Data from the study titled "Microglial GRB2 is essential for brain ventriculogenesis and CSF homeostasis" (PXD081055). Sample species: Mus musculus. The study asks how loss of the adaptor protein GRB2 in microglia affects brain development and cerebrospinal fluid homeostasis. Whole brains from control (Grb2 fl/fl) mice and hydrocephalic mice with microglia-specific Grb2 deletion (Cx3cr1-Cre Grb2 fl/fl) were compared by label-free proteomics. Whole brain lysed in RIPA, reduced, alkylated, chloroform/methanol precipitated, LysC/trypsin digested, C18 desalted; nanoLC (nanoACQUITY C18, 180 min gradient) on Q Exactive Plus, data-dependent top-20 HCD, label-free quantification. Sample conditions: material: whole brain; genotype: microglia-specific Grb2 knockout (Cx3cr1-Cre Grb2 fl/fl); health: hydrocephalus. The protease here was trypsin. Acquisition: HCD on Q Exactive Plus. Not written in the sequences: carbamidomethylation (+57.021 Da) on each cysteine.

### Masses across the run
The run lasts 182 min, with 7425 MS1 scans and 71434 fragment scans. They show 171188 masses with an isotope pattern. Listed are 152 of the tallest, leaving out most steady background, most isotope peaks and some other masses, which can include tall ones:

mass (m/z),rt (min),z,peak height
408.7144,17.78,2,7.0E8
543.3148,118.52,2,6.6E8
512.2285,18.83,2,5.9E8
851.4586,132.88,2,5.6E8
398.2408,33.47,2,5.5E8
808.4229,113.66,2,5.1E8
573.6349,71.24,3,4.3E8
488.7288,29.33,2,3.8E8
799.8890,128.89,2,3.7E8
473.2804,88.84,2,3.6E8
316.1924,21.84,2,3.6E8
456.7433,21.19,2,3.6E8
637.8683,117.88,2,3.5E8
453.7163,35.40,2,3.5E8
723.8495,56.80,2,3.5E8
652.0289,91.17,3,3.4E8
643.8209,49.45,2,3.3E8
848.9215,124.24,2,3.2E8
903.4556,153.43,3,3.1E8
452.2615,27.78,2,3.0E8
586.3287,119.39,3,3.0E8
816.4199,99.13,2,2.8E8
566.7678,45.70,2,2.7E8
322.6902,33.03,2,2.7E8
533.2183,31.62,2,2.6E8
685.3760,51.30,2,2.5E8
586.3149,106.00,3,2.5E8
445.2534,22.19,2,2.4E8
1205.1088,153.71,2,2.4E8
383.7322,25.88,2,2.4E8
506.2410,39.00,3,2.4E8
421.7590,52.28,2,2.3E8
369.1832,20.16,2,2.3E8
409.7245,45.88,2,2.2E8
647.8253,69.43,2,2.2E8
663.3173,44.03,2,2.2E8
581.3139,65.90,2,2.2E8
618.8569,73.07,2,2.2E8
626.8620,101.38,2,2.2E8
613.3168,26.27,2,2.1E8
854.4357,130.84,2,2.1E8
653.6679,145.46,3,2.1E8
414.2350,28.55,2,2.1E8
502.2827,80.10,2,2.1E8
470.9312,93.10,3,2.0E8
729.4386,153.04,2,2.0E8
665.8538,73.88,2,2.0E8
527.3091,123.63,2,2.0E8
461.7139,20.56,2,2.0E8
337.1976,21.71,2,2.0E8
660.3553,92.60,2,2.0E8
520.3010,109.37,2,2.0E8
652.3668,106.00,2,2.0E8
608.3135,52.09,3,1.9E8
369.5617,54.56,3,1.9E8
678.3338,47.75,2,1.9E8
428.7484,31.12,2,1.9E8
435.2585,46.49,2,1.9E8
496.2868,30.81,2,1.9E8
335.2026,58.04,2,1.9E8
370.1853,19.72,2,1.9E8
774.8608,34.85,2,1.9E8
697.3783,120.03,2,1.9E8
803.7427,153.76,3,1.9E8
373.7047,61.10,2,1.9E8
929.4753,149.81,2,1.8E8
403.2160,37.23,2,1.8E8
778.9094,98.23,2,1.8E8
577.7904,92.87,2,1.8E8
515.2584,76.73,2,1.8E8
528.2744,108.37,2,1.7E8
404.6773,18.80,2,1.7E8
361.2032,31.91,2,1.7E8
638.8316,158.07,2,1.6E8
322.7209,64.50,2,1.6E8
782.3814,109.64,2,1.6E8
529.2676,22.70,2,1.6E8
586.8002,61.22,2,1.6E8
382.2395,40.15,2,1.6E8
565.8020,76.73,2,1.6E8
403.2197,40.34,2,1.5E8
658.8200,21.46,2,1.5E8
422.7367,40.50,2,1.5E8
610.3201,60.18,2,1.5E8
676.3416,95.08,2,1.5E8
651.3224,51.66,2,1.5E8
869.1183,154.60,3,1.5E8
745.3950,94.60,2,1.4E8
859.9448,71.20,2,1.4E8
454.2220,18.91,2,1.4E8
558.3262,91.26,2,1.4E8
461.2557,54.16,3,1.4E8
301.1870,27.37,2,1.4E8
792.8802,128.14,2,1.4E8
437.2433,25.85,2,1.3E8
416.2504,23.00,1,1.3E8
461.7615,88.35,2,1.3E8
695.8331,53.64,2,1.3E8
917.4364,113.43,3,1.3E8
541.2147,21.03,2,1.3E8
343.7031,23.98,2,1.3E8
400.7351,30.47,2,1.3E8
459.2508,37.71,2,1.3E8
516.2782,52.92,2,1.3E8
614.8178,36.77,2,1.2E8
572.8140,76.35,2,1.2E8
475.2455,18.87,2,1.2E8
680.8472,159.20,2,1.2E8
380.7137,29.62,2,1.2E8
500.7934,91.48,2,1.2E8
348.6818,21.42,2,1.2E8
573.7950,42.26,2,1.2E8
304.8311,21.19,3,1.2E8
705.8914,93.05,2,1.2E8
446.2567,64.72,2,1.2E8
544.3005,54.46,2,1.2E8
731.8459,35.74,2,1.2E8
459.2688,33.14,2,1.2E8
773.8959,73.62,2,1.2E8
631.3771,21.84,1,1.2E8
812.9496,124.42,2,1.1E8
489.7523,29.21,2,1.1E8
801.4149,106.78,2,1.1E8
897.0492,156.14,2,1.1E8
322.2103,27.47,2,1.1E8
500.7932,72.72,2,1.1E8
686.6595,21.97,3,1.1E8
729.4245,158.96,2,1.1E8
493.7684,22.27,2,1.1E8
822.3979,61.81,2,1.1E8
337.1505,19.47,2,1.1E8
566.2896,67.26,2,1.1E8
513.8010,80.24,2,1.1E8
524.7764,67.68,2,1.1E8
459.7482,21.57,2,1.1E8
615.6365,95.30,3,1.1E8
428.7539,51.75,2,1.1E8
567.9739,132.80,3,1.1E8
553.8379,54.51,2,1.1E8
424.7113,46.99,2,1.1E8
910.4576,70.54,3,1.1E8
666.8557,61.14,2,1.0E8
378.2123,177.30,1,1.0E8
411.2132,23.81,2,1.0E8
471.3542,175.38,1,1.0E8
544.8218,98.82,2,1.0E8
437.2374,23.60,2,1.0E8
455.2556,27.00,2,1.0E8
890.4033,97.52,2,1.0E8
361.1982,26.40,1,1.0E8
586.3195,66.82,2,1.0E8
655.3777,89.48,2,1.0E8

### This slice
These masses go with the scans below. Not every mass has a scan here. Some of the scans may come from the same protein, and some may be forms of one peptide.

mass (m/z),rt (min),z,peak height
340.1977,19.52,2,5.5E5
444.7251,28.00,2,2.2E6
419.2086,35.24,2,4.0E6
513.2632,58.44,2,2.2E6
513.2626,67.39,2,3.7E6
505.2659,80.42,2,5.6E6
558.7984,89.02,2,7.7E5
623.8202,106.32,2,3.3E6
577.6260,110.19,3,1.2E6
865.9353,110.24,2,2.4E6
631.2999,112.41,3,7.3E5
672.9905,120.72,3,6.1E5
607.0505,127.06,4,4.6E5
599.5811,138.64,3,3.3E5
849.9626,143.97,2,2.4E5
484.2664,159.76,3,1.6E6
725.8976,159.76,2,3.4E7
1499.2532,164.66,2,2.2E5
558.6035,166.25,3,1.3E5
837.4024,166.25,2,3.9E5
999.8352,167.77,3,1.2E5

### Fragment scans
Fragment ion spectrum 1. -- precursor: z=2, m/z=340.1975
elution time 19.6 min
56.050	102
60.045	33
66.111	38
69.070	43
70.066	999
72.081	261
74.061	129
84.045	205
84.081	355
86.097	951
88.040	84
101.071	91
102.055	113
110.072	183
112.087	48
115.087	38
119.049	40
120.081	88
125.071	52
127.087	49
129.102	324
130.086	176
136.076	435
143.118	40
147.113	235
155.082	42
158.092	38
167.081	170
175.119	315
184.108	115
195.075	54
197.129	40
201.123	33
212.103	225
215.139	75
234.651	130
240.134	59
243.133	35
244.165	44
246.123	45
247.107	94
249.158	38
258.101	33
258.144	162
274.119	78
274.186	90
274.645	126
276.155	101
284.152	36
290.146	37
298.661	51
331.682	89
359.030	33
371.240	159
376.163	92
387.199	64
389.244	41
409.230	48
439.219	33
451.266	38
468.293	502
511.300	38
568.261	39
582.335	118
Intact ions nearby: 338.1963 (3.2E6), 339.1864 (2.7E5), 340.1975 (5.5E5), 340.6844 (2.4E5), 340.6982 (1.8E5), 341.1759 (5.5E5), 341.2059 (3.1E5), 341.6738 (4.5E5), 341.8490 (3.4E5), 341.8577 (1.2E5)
Peak identities: 175.119: y1, 274.186: y2, 371.240: y3, 468.293: y4, 234.651: y4++, 212.103: b3, 158.092: y1-NH3, 451.266: y4-NH3, 184.108: a3, 331.682: p-NH3++, 70.066: P immonium, 72.081: V immonium, 112.087: R-NH3 immonium
Likeliest peptide: GGPPPVR
Certainty: tentative
Next best: PGGPVPR, doubtful
The evidence is split between these peptides.

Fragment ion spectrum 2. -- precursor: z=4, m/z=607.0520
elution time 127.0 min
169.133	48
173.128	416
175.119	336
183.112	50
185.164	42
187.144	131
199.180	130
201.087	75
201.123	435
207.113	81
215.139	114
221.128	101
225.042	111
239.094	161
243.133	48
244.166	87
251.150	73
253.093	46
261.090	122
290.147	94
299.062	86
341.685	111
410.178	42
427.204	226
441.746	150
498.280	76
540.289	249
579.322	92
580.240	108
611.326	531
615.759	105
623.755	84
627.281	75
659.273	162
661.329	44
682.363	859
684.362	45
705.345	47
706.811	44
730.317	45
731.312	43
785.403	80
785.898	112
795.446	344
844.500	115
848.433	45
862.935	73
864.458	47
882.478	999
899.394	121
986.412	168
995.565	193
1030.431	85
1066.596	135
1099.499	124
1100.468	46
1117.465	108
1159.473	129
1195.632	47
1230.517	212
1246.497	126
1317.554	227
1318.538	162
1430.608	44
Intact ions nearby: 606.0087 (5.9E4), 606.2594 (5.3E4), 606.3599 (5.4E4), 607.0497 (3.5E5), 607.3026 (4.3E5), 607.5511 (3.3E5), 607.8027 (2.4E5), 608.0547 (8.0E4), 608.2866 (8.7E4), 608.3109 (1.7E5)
Peak identities: 175.119: y1, 290.147: y2, 427.204: y3, 540.289: y4, 611.326: y5, 682.363: y6, 341.685: y6++, 795.446: y7, 882.478: y8, 441.746: y8++, 995.565: y9, 498.280: y9++, 1066.596: y10, 1195.632: y11, 862.935: y16++, 201.123: b2, 1099.499: b10, 410.178: y3-NH3, 183.112: b2-H2O, 706.811: b13-H2O++, 173.128: a2, 201.087: int AE, 251.150: int LH, 253.093: int DH, 261.090: int EM, 659.273: int PTAEME
Likeliest peptide: LSFTDHPTAEMEAISLAALHDR
Certainty: confident
Source protein: Phosphoribosylformylglycinamidine synthase (Pfas, Q5SUR0)

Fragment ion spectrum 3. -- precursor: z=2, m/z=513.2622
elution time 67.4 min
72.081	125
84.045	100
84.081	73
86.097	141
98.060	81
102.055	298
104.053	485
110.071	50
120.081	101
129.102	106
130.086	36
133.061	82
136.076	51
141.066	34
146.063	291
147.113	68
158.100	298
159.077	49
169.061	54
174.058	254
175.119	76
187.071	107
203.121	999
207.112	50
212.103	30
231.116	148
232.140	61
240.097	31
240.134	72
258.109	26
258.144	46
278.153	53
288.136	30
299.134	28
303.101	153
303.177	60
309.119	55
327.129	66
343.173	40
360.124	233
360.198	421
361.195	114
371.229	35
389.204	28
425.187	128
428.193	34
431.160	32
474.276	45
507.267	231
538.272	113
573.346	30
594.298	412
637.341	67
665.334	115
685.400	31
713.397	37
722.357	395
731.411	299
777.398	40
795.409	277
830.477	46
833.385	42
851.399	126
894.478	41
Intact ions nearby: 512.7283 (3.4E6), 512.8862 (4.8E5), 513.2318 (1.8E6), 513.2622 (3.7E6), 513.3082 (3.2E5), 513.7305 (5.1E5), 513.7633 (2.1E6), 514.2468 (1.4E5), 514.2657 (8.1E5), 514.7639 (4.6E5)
Peak identities: 147.113: y1, 278.153: y2, 425.187: y3, 538.272: y4, 637.341: y5, 795.409: y7, 894.478: y8, 231.116: b2, 288.136: b3, 129.102: y1-H2O, 130.086: y1-NH3, 474.276: y4-CH4SO, 573.346: y5-CH4SO, 731.411: y7-CH4SO, 777.398: y7-H2O, 389.204: y7-H2O++, 830.477: y8-CH4SO, 203.121: a2, 240.134: int VGT-H2O, 258.144: int VGT, 371.229: int GTVI, 72.081: V immonium, 84.081: K-NH3 immonium, 86.097: L/I immonium, 104.053: M immonium
Likeliest peptide: MVGTVIM[Oxidation]MK
Certainty: fairly confident
Source protein: Visinin-like protein 1 (Vsnl1, P62761)

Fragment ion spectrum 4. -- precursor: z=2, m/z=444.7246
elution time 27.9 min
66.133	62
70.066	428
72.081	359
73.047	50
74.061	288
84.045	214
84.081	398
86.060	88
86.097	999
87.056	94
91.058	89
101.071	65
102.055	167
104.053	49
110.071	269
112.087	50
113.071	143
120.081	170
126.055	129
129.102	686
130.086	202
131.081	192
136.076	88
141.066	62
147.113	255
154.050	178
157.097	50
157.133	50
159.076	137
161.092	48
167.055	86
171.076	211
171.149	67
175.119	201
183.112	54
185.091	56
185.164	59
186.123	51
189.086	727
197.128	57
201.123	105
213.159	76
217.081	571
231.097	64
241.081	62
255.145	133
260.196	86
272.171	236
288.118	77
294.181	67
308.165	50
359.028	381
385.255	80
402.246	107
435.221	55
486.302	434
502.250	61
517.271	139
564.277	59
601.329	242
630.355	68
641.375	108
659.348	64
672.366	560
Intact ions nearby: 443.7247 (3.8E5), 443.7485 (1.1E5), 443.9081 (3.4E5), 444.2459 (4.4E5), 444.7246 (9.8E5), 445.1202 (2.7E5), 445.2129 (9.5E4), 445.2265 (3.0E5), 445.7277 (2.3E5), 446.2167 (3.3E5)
Peak identities: 175.119: y1, 272.171: y2, 385.255: y3, 486.302: y4, 601.329: y5, 672.366: y6, 217.081: b2, 288.118: b3, 255.145: y2-NH3, 189.086: a2, 70.066: P immonium, 74.061: T immonium, 84.045: E-H2O immonium, 86.097: L/I immonium, 102.055: E immonium, 112.087: R-NH3 immonium
Likeliest peptide: SEADTLPR
Certainty: confident
Source protein: Hepatic and glial cell adhesion molecule (Hepacam, Q640R3)

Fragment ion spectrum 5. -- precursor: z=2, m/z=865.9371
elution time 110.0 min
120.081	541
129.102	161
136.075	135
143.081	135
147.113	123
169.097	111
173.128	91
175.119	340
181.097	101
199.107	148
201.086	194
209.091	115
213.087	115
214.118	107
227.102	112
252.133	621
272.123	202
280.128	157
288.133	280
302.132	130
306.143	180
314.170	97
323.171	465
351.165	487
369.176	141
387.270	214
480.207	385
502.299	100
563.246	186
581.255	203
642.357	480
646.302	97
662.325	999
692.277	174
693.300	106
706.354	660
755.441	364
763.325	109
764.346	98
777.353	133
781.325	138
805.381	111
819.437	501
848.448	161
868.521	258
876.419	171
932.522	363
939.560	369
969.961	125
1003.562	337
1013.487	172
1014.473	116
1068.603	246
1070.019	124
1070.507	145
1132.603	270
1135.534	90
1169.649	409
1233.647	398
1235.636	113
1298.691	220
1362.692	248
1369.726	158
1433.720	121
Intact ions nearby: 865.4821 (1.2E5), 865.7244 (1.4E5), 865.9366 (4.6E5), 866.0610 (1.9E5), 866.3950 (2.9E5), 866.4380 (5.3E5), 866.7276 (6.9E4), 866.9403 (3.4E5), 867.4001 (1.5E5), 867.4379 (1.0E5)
Peak identities: 175.119: y1, 387.270: y3, 502.299: y4, 706.354: y6, 819.437: y7, 932.522: y8, 1003.562: y9, 1132.603: y10, 1233.647: y11, 1362.692: y12, 1433.720: y13, 227.102: b2, 369.176: b4, 642.357: y6-CH4SO, 755.441: y7-CH4SO, 868.521: y8-CH4SO, 939.560: y9-CH4SO, 1068.603: y10-CH4SO, 1169.649: y11-CH4SO, 1298.691: y12-CH4SO, 1369.726: y13-CH4SO, 209.091: b2-H2O, 280.128: b3-H2O, 351.165: b4-H2O, 480.207: b5-H2O, 581.255: b6-H2O, 199.107: a2, 272.123: int AAE, 302.132: int AET, 314.170: int EAL
Likeliest peptide: EPAAETEALLGM[Oxidation]DLVR
Certainty: confident
Source protein: Secernin-1 (Scrn1, Q9CZC8)

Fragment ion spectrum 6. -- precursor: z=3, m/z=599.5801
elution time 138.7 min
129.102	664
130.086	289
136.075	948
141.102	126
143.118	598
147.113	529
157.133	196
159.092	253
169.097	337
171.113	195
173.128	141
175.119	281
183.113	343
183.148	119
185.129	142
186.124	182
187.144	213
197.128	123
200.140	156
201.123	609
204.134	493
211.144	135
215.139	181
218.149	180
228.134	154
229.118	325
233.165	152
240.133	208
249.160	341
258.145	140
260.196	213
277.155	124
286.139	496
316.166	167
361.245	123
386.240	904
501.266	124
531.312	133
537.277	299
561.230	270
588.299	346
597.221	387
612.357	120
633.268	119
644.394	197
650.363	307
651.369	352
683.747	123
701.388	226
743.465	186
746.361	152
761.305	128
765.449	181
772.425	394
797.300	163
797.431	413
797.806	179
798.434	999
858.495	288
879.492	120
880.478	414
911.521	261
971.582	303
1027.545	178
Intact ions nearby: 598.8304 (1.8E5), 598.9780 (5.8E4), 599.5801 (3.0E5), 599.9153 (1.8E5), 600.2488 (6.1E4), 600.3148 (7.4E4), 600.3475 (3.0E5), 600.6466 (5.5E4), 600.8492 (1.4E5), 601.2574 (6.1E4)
Peak identities: 147.113: y1, 204.134: y2, 228.134: b2, 746.361: b6, 129.102: y1-H2O, 130.086: y1-NH3, 186.124: y2-H2O, 683.747: y12-NH3++, 200.140: a2, 136.075: Y immonium, 159.092: W immonium
Likeliest peptide: LNWAFNMYDLDGDGK with a calcium ion in place of two protons (+37.947 Da) (unlocalised)
Certainty: tentative
Source protein: Visinin-like protein 1 (Vsnl1, P62761), if the peptide is right

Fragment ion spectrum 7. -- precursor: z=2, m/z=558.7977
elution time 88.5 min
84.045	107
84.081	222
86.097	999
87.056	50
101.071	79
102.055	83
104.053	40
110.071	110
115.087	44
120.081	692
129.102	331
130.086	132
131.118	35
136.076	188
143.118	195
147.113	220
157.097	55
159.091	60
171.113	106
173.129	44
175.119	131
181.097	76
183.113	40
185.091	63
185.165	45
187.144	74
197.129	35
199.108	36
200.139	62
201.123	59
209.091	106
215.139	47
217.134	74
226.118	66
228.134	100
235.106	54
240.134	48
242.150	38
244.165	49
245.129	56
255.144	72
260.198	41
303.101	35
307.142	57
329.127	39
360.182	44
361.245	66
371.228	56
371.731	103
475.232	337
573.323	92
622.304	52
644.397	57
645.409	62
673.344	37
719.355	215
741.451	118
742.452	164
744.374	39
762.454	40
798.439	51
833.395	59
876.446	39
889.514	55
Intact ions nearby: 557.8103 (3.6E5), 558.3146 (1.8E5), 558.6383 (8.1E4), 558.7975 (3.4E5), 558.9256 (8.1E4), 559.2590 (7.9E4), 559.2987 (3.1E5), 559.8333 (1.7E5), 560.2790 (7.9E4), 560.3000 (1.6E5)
Peak identities: 147.113: y1, 307.142: y2, 475.232: y4, 622.304: y5, 719.355: y6, 360.182: y6++, 833.395: y7, 171.113: b2, 129.102: y1-H2O, 130.086: y1-NH3, 143.118: a2, 200.139: int IN-CO, 217.134: int PF-CO, 228.134: int IN, 245.129: int PF, 329.127: int PAC, 84.081: K-NH3 immonium, 86.097: L/I immonium, 87.056: N immonium, 120.081: F immonium
Likeliest peptide: GIINPFPACK
Certainty: confident
Source protein: Kinesin-like protein KIF21A (Kif21a, Q9QXL2)

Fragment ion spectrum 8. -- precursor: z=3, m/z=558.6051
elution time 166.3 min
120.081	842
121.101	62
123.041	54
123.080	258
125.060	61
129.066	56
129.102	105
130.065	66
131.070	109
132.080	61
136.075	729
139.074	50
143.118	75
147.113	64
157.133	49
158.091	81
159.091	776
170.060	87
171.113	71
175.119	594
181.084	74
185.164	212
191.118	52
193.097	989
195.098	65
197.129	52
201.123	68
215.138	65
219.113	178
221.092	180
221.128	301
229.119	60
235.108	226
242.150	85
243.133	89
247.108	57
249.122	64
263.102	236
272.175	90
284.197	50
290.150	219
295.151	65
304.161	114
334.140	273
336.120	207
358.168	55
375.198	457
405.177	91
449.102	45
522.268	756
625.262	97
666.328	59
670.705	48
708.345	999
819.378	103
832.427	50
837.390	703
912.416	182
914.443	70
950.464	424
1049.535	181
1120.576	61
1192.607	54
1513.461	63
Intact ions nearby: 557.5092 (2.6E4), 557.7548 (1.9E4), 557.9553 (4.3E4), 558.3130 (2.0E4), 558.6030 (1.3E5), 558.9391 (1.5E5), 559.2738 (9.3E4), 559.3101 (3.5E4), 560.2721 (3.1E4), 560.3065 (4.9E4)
Peak identities: 175.119: y1, 304.161: y2, 375.198: y3, 522.268: y4, 708.345: y5, 837.390: y6, 950.464: y7, 1049.535: y8, 1120.576: y9, 221.092: b2, 336.120: b3, 625.262: b6, 158.091: y1-NH3, 358.168: y3-NH3, 819.378: y6-H2O, 193.097: a2, 143.118: int AV-CO, 171.113: int AV, 191.118: int FA-CO, 215.138: int LE-CO, 219.113: int FA, 235.108: int DF-CO, 242.150: int AAV, 243.133: int LE, 263.102: int DF, 284.197: int AVL, 290.150: int FAA, 334.140: int DFA, 405.177: int DFAA, 120.081: F immonium, 136.075: Y immonium, 159.091: W immonium
Likeliest peptide: GYDFAAVLEWFAER
Certainty: confident
Source protein: EH domain-containing protein 3 (Ehd3, Q9QXY6) (or a close relative)

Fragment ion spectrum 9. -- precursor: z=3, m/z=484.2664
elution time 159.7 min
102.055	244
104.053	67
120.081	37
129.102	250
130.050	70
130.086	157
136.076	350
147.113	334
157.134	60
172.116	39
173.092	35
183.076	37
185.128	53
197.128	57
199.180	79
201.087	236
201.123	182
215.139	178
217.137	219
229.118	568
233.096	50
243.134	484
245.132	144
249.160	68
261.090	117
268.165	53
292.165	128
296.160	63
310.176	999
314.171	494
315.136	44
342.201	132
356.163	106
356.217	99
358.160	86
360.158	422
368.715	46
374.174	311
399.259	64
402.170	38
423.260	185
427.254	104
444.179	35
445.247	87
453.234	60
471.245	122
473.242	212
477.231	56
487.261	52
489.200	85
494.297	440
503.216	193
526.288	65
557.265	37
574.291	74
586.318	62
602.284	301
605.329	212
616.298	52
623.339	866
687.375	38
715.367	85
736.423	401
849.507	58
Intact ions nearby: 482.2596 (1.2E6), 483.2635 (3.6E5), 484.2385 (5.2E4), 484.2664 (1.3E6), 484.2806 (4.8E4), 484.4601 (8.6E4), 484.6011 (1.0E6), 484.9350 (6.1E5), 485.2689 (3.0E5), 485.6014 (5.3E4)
Peak identities: 147.113: y1, 310.176: y2, 423.260: y3, 494.297: y4, 623.339: y5, 736.423: y6, 368.715: y6++, 849.507: y7, 229.118: b2, 360.158: b3, 473.242: b4, 602.284: b5, 715.367: b6, 129.102: y1-H2O, 130.086: y1-NH3, 292.165: y2-H2O, 605.329: y5-H2O, 201.123: a2, 445.247: a4, 574.291: a5, 687.375: a6, 157.134: int AI-CO, 173.092: int EA-CO, 183.076: int EA-H2O, 185.128: int AI, 201.087: int EA, 215.139: int LE-CO, 217.137: int ML-CO, 233.096: int EM-CO, 243.134: int LE, 245.132: int ML, 261.090: int EM, 296.160: int IEA-H2O, 314.171: int IEA, 356.163: int EML-H2O, 356.217: int LEI, 374.174: int EML, 427.254: int IIEA, 477.231: int EAIY, 487.261: int MLEI, 503.216: int EMLE, 102.055: E immonium, 104.053: M immonium, 136.076: Y immonium
Likeliest peptide: VEMLEIIEAIYK
Certainty: confident
Source protein: Visinin-like protein 1 (Vsnl1, P62761)

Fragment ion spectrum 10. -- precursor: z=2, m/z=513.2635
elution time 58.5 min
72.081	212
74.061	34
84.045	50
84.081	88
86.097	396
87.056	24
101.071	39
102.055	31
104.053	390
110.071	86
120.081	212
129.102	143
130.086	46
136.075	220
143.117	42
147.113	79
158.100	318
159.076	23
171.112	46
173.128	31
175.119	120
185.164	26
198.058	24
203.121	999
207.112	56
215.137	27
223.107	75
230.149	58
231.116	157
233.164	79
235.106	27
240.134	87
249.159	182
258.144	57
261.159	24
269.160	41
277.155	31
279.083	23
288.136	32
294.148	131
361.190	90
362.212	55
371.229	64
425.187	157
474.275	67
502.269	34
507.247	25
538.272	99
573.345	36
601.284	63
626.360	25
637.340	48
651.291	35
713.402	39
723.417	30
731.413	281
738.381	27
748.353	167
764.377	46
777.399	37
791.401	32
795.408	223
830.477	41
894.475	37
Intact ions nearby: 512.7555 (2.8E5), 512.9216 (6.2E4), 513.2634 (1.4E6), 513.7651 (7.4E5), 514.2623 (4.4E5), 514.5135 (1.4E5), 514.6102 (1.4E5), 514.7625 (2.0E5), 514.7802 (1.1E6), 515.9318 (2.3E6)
Same precursor as scan 3, but 9 min earlier. A modification may sit on another residue here, which would move the fragments between the two sites. Recurring here: that scan's b2, b3, y1, y3, y4, y5, y7 and y8.
Peak identities: 147.113: y1, 294.148: y2, 425.187: y3, 538.272: y4, 637.340: y5, 738.381: y6, 795.408: y7, 894.475: y8, 231.116: b2, 288.136: b3, 129.102: y1-H2O, 130.086: y1-NH3, 230.149: y2-CH4SO, 361.190: y3-CH4SO, 474.275: y4-CH4SO, 573.345: y5-CH4SO, 731.413: y7-CH4SO, 777.399: y7-H2O, 830.477: y8-CH4SO, 203.121: a2, 159.076: int GT, 240.134: int VGT-H2O, 258.144: int VGT, 279.083: int MM[Oxidation], 371.229: int GTVI, 72.081: V immonium, 74.061: T immonium, 84.081: K-NH3 immonium, 86.097: L/I immonium, 104.053: M immonium
Likeliest peptide: MVGTVIMM[Oxidation]K
Certainty: confident
Source protein: Visinin-like protein 1 (Vsnl1, P62761)

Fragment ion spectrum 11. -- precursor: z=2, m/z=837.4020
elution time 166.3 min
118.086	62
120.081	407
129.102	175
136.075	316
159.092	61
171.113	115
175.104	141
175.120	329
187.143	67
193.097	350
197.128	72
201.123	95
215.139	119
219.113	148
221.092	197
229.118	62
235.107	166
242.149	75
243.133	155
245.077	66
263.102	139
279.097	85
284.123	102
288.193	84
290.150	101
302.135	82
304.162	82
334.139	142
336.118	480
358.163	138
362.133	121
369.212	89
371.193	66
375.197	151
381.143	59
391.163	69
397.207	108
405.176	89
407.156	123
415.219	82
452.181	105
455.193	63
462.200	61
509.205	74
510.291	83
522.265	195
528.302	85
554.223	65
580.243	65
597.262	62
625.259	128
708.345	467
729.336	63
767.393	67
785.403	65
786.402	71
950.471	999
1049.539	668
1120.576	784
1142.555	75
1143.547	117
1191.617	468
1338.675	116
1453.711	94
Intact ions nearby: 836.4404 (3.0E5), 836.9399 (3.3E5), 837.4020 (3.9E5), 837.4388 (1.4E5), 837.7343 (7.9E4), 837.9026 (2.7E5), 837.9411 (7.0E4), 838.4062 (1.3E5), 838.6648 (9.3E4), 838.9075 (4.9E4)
The same neutral mass as scan 8, in a different charge state and at about the same time. Recurring here: scan 8's y1, y2, y3, y4, y5, y7, y8 and y9.
Peak identities: 175.120: y1, 304.162: y2, 375.197: y3, 522.265: y4, 708.345: y5, 950.471: y7, 1049.539: y8, 1120.576: y9, 1191.617: y10, 1338.675: y11, 1453.711: y12, 221.092: b2, 336.118: b3, 554.223: b5, 625.259: b6, 193.097: a2, 597.262: a6, 171.113: int AV, 215.139: int LE-CO, 219.113: int FA, 235.107: int DF-CO, 242.149: int AAV, 243.133: int LE, 263.102: int DF, 279.097: int YD, 290.150: int FAA, 334.139: int DFA, 405.176: int DFAA, 120.081: F immonium, 136.075: Y immonium, 159.092: W immonium
Likeliest peptide: GYDFAAVLEWFAER
Certainty: confident
Source protein: EH domain-containing protein 3 (Ehd3, Q9QXY6) (or a close relative)
Probable co-eluting peptide: ETALLQELEDLELGV [z=2] - 118.086: y1, 288.193: y3, 302.135: b3, 415.219: b4, 528.302: b5, 785.403: b7, 1142.555: b10

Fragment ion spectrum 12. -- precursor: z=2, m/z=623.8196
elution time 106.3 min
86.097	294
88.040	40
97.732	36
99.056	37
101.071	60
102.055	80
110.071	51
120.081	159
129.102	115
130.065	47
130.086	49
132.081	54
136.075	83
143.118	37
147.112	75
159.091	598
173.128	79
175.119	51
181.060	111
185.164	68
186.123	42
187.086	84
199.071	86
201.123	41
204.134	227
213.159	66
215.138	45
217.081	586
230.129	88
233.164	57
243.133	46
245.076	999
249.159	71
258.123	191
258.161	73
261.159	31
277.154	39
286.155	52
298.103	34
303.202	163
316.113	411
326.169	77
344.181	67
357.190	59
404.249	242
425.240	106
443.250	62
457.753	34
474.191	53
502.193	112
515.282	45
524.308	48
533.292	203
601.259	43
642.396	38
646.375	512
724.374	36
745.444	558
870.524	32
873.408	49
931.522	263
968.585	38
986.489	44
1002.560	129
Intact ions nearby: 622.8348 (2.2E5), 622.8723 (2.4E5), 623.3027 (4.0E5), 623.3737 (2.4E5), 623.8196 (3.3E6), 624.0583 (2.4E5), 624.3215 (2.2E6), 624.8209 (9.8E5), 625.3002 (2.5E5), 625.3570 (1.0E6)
Peak identities: 147.112: y1, 204.134: y2, 303.202: y3, 404.249: y4, 533.292: y5, 646.375: y6, 745.444: y7, 931.522: y8, 1002.560: y9, 245.076: b2, 316.113: b3, 502.193: b4, 601.259: b5, 129.102: y1-H2O, 130.086: y1-NH3, 186.123: y2-H2O, 515.282: y5-H2O, 457.753: y8-NH3++, 298.103: b3-H2O, 88.040: a1, 217.081: a2, 173.128: int TV-CO, 185.164: int VL-CO, 201.123: int TV, 213.159: int VL, 215.138: int LE-CO, 230.129: int AW-CO, 243.133: int LE, 258.123: int AW, 258.161: int WV-CO, 286.155: int WV, 326.169: int LET-H2O, 344.181: int LET, 357.190: int AWV, 443.250: int VLET, 86.097: L/I immonium, 102.055: E immonium, 159.091: W immonium
Likeliest peptide: DEAWVLETVGK
Certainty: confident
Source protein: Secernin-1 (Scrn1, Q9CZC8)

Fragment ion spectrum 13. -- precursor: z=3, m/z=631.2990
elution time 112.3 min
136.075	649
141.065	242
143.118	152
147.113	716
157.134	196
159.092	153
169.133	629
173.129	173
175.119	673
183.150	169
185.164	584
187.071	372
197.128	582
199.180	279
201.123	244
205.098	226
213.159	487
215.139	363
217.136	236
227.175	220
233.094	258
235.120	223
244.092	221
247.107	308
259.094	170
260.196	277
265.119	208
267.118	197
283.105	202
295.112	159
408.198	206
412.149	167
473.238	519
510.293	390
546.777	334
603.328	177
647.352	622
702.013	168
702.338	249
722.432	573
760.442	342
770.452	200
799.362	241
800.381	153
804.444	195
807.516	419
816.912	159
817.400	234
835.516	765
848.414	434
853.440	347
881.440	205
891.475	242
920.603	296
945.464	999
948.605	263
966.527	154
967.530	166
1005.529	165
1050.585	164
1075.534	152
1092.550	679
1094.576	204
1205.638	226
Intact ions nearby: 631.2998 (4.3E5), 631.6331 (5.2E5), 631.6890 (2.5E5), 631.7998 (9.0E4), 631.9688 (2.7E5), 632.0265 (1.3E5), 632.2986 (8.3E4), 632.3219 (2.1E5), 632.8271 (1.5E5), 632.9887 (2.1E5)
Peak identities: 147.113: y1, 260.196: y2, 510.293: y4, 647.352: y5, 760.442: y6, 891.475: y7, 1005.529: y8, 1092.550: y9, 546.777: y9++, 1205.638: y10, 603.328: y10++, 1075.534: y9-NH3, 412.149: b5-NH3, 244.092: int GEG, 136.075: Y immonium
Likeliest peptide: AGEGNEEISNMIHSYIK
Certainty: confident
Source protein: Kinesin-like protein KIF21A (Kif21a, Q9QXL2)

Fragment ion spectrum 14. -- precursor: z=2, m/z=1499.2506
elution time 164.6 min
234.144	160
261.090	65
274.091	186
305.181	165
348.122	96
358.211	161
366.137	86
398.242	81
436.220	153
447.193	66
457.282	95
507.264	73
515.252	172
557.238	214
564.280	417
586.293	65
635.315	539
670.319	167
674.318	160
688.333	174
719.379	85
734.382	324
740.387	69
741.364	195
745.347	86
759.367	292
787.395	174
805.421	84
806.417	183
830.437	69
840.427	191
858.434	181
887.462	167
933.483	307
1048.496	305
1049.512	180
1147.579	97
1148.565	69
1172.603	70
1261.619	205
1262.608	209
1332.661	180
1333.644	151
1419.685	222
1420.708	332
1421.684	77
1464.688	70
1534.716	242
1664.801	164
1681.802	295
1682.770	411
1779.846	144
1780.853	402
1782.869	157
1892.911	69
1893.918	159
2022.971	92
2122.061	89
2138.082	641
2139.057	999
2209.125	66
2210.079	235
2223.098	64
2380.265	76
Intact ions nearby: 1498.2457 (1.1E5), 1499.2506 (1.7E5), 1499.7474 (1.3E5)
Peak identities: 740.387: y6, 887.462: y7, 1172.603: y10, 1464.688: y12, 1664.801: y14, 1779.846: y15, 1892.911: y16, 1420.708: b14, 1261.619: b23++, 840.427: b16-NH3++
Likeliest peptide: TLSSSTKASIEIDSLYEGIDFYTSITR
Certainty: fairly confident
Source protein: a variant or close relative of Heat shock cognate 71 kDa protein (Hspa8, P63017)

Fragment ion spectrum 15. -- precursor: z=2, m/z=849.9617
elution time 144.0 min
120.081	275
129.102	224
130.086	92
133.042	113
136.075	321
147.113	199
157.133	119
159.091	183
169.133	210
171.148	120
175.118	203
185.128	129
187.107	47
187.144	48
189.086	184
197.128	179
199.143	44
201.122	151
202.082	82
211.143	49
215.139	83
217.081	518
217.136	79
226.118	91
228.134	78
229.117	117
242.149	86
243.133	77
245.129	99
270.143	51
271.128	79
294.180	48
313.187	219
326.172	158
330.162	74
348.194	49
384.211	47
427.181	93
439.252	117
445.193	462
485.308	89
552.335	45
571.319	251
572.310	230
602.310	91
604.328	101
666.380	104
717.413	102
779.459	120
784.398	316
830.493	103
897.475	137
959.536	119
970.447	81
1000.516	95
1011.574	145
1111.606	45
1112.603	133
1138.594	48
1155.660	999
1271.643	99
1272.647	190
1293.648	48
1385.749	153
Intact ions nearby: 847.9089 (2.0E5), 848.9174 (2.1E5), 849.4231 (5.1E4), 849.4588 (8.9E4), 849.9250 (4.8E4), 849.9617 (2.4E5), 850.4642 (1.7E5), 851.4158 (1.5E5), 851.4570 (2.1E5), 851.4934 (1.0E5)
Peak identities: 147.113: y1, 604.328: y5, 717.413: y6, 830.493: y7, 959.536: y8, 1155.660: y10, 217.081: b2, 330.162: b3, 445.193: b4, 129.102: y1-H2O, 130.086: y1-NH3, 427.181: b4-H2O, 189.086: a2, 326.172: int PVE, 439.252: int PVEI, 552.335: int PVEIL, 666.380: int PVEILN
Likeliest peptide: SELDVPVEILNITEK
Certainty: confident
Source protein: Protein strawberry notch homolog 1 (Sbno1, Q689Z5)

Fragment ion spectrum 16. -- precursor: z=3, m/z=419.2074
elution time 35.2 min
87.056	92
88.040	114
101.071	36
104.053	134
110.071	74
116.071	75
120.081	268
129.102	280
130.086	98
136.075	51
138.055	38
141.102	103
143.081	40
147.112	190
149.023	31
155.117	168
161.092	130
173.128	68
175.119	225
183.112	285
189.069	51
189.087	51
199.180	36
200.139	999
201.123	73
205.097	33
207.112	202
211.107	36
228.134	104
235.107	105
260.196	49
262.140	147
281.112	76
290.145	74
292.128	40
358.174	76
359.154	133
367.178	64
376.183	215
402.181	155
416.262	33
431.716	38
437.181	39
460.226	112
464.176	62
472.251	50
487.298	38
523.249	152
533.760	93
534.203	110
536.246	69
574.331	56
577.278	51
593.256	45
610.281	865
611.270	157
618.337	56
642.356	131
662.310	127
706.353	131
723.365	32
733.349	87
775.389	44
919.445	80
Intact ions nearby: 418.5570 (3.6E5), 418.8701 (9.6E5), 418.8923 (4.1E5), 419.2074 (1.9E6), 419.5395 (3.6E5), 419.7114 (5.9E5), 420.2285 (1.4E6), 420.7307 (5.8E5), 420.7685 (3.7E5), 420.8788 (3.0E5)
Peak identities: 147.112: y1, 376.183: y3, 523.249: y4, 472.251: b4, 733.349: b6, 367.178: b6++, 129.102: y1-H2O, 130.086: y1-NH3, 358.174: y3-H2O, 359.154: y3-NH3, 211.107: b2-H2O, 431.716: b7-H2O++, 88.040: a1, 201.123: a2, 87.056: N immonium, 120.081: F immonium
Likeliest peptide: DLSRFNFDNK
Certainty: leaning
Next best: TSFGSLKDEDR at M+1, doubtful
The evidence is split between these peptides.
Source protein: Protein strawberry notch homolog 1 (Sbno1, Q689Z5), if the peptide is right

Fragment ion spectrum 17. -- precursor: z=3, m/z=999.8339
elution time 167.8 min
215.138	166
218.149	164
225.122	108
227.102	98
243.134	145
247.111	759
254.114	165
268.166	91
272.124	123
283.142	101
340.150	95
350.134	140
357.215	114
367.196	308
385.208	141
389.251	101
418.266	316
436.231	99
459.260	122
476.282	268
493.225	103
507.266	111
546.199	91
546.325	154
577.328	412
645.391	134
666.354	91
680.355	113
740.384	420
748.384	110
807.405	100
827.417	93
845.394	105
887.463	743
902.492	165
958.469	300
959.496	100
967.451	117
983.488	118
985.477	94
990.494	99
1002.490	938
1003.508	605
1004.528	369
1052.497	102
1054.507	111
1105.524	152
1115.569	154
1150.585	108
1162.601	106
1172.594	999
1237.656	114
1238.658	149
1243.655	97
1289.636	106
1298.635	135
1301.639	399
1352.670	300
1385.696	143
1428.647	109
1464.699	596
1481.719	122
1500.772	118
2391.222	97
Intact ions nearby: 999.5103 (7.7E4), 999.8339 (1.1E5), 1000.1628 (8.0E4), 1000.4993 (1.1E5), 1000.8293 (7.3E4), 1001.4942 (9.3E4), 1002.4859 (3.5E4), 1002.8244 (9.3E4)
Peak identities: 389.251: y3, 476.282: y4, 577.328: y5, 740.384: y6, 887.463: y7, 1002.490: y8, 1115.569: y9, 1172.594: y10, 1301.639: y11, 1464.699: y12, 215.138: b2, 1105.524: b11, 459.260: y4-NH3, 845.394: b9-H2O, 958.469: b10-H2O, 225.122: int IE-H2O, 243.134: int IE, 350.134: int YEG
Likeliest peptide: TLSSSTQASIEIDSLYEGIDFYTSITR
Certainty: fairly confident
Source protein: Heat shock cognate 71 kDa protein (Hspa8, P63017)

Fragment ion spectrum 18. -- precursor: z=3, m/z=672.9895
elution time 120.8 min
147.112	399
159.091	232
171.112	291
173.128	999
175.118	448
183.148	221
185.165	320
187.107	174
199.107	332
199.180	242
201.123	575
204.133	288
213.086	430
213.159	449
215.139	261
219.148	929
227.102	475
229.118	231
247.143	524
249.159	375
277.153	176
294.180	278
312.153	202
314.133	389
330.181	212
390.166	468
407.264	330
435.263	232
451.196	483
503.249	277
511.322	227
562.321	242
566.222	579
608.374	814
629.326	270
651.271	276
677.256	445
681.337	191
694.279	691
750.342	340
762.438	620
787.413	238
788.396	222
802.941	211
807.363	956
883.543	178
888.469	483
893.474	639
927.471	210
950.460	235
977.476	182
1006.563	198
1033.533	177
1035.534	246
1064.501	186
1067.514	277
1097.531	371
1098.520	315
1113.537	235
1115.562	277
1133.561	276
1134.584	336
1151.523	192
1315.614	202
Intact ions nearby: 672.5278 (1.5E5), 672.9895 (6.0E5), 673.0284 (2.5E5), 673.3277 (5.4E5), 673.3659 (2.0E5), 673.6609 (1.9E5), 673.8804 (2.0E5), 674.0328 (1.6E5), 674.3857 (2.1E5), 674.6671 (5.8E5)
Peak identities: 147.112: y1, 451.196: y4, 566.222: y5, 694.279: y6, 807.363: y7, 977.476: y9, 1064.501: y10, 1151.523: y11, 201.123: b2, 677.256: y6-NH3, 173.128: a2, 390.166: int PEY, 503.249: int LPEY
Likeliest peptide: SLPEYLYSSGLLQDCGSK
Certainty: confident
Source protein: Acyl-coenzyme A thioesterase MBLAC2 (Mblac2, Q8BL86)

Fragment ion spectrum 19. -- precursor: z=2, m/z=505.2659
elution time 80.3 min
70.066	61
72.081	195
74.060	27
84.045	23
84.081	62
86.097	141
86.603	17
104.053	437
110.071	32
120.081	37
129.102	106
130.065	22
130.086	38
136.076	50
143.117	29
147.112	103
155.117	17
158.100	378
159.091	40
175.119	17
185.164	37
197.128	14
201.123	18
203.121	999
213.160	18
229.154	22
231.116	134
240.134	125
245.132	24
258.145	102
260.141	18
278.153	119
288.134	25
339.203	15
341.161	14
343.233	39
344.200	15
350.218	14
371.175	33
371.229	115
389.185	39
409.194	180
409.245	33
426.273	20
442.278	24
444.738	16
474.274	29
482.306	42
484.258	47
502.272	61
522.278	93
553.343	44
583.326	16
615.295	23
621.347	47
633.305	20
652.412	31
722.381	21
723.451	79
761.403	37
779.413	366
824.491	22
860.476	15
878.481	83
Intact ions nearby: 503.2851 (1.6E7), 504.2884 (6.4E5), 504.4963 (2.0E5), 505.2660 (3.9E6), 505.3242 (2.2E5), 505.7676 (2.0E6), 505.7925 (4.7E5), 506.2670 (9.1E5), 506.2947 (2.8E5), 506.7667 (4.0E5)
Relative to scan 3, this peptide measures about 15.99 Da lighter. Recurring here: scan 3's b2, b3, y1 and y2. Shifted by that mass: scan 3's y3 to 409.194, y4 to 522.278, y5 to 621.347, y7 to 779.413, y8 to 878.481.
Peak identities: 147.112: y1, 278.153: y2, 409.194: y3, 522.278: y4, 621.347: y5, 779.413: y7, 878.481: y8, 231.116: b2, 288.134: b3, 389.185: b4, 129.102: y1-H2O, 130.086: y1-NH3, 761.403: y7-H2O, 860.476: y8-H2O, 371.175: b4-H2O, 583.326: b6-H2O, 203.121: a2, 260.141: a3, 185.164: int VI-CO, 201.123: int TV, 213.160: int VI, 240.134: int VGT-H2O, 245.132: int IM, 258.145: int VGT, 344.200: int VIM, 371.229: int GTVI, 72.081: V immonium, 74.060: T immonium, 84.081: K-NH3 immonium, 86.097: L/I immonium, 104.053: M immonium
Likeliest peptide: MVGTVIMMK
Certainty: confident
Source protein: Visinin-like protein 1 (Vsnl1, P62761)

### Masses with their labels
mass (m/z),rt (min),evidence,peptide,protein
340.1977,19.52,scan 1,GGPPPVR (only a guess),-
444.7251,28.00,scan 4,SEADTLPR,Hepacam
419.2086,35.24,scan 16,DLSRFNFDNK (uncertain),"Sbno1, if the peptide is right"
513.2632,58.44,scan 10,MVGTVIMM[Oxidation]K,Vsnl1
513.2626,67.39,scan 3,MVGTVIM[Oxidation]MK,Vsnl1
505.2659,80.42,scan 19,MVGTVIMMK,Vsnl1
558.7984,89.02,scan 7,GIINPFPACK,Kif21a
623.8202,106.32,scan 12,DEAWVLETVGK,Scrn1
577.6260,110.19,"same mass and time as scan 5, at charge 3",EPAAETEALLGM[Oxidation]DLVR,Scrn1
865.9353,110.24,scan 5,EPAAETEALLGM[Oxidation]DLVR,Scrn1
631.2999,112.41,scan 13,AGEGNEEISNMIHSYIK,Kif21a
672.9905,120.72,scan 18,SLPEYLYSSGLLQDCGSK,Mblac2
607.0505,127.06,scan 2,LSFTDHPTAEMEAISLAALHDR,Pfas
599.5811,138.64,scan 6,"LNWAFNMYDLDGDGK, carrying a calcium ion in place of two protons (+37.947 Da) at an undetermined site (only a guess)","Vsnl1, if the peptide is right"
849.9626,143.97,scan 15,SELDVPVEILNITEK,Sbno1
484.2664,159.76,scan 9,VEMLEIIEAIYK,Vsnl1
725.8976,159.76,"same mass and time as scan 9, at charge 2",VEMLEIIEAIYK,Vsnl1
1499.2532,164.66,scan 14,TLSSSTKASIEIDSLYEGIDFYTSITR,a variant or close relative of Hspa8
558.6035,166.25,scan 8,GYDFAAVLEWFAER,Ehd3 (or a close relative)
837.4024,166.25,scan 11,GYDFAAVLEWFAER,Ehd3 (or a close relative)
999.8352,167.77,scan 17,TLSSSTQASIEIDSLYEGIDFYTSITR,Hspa8

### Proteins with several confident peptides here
- Scans 3, 9, 10 and 19: 2 peptides of Visinin-like protein 1 (Vsnl1, P62761). These scans cover residues 119-139 of its 191 residues. Scan 6 may belong here too.
- Scans 5 and 12: 2 peptides of Secernin-1 (Scrn1, Q9CZC8). These scans cover residues 99-114 and 163-173 of its 414 residues.
- Scans 7 and 13: 2 peptides of Kinesin-like protein KIF21A (Kif21a, Q9QXL2). These scans cover residues 468-484 and 1319-1328 of its 1672 residues.
- Scans 14 and 17: 2 peptides of Heat shock cognate 71 kDa protein (Hspa8, P63017) or of its close relatives.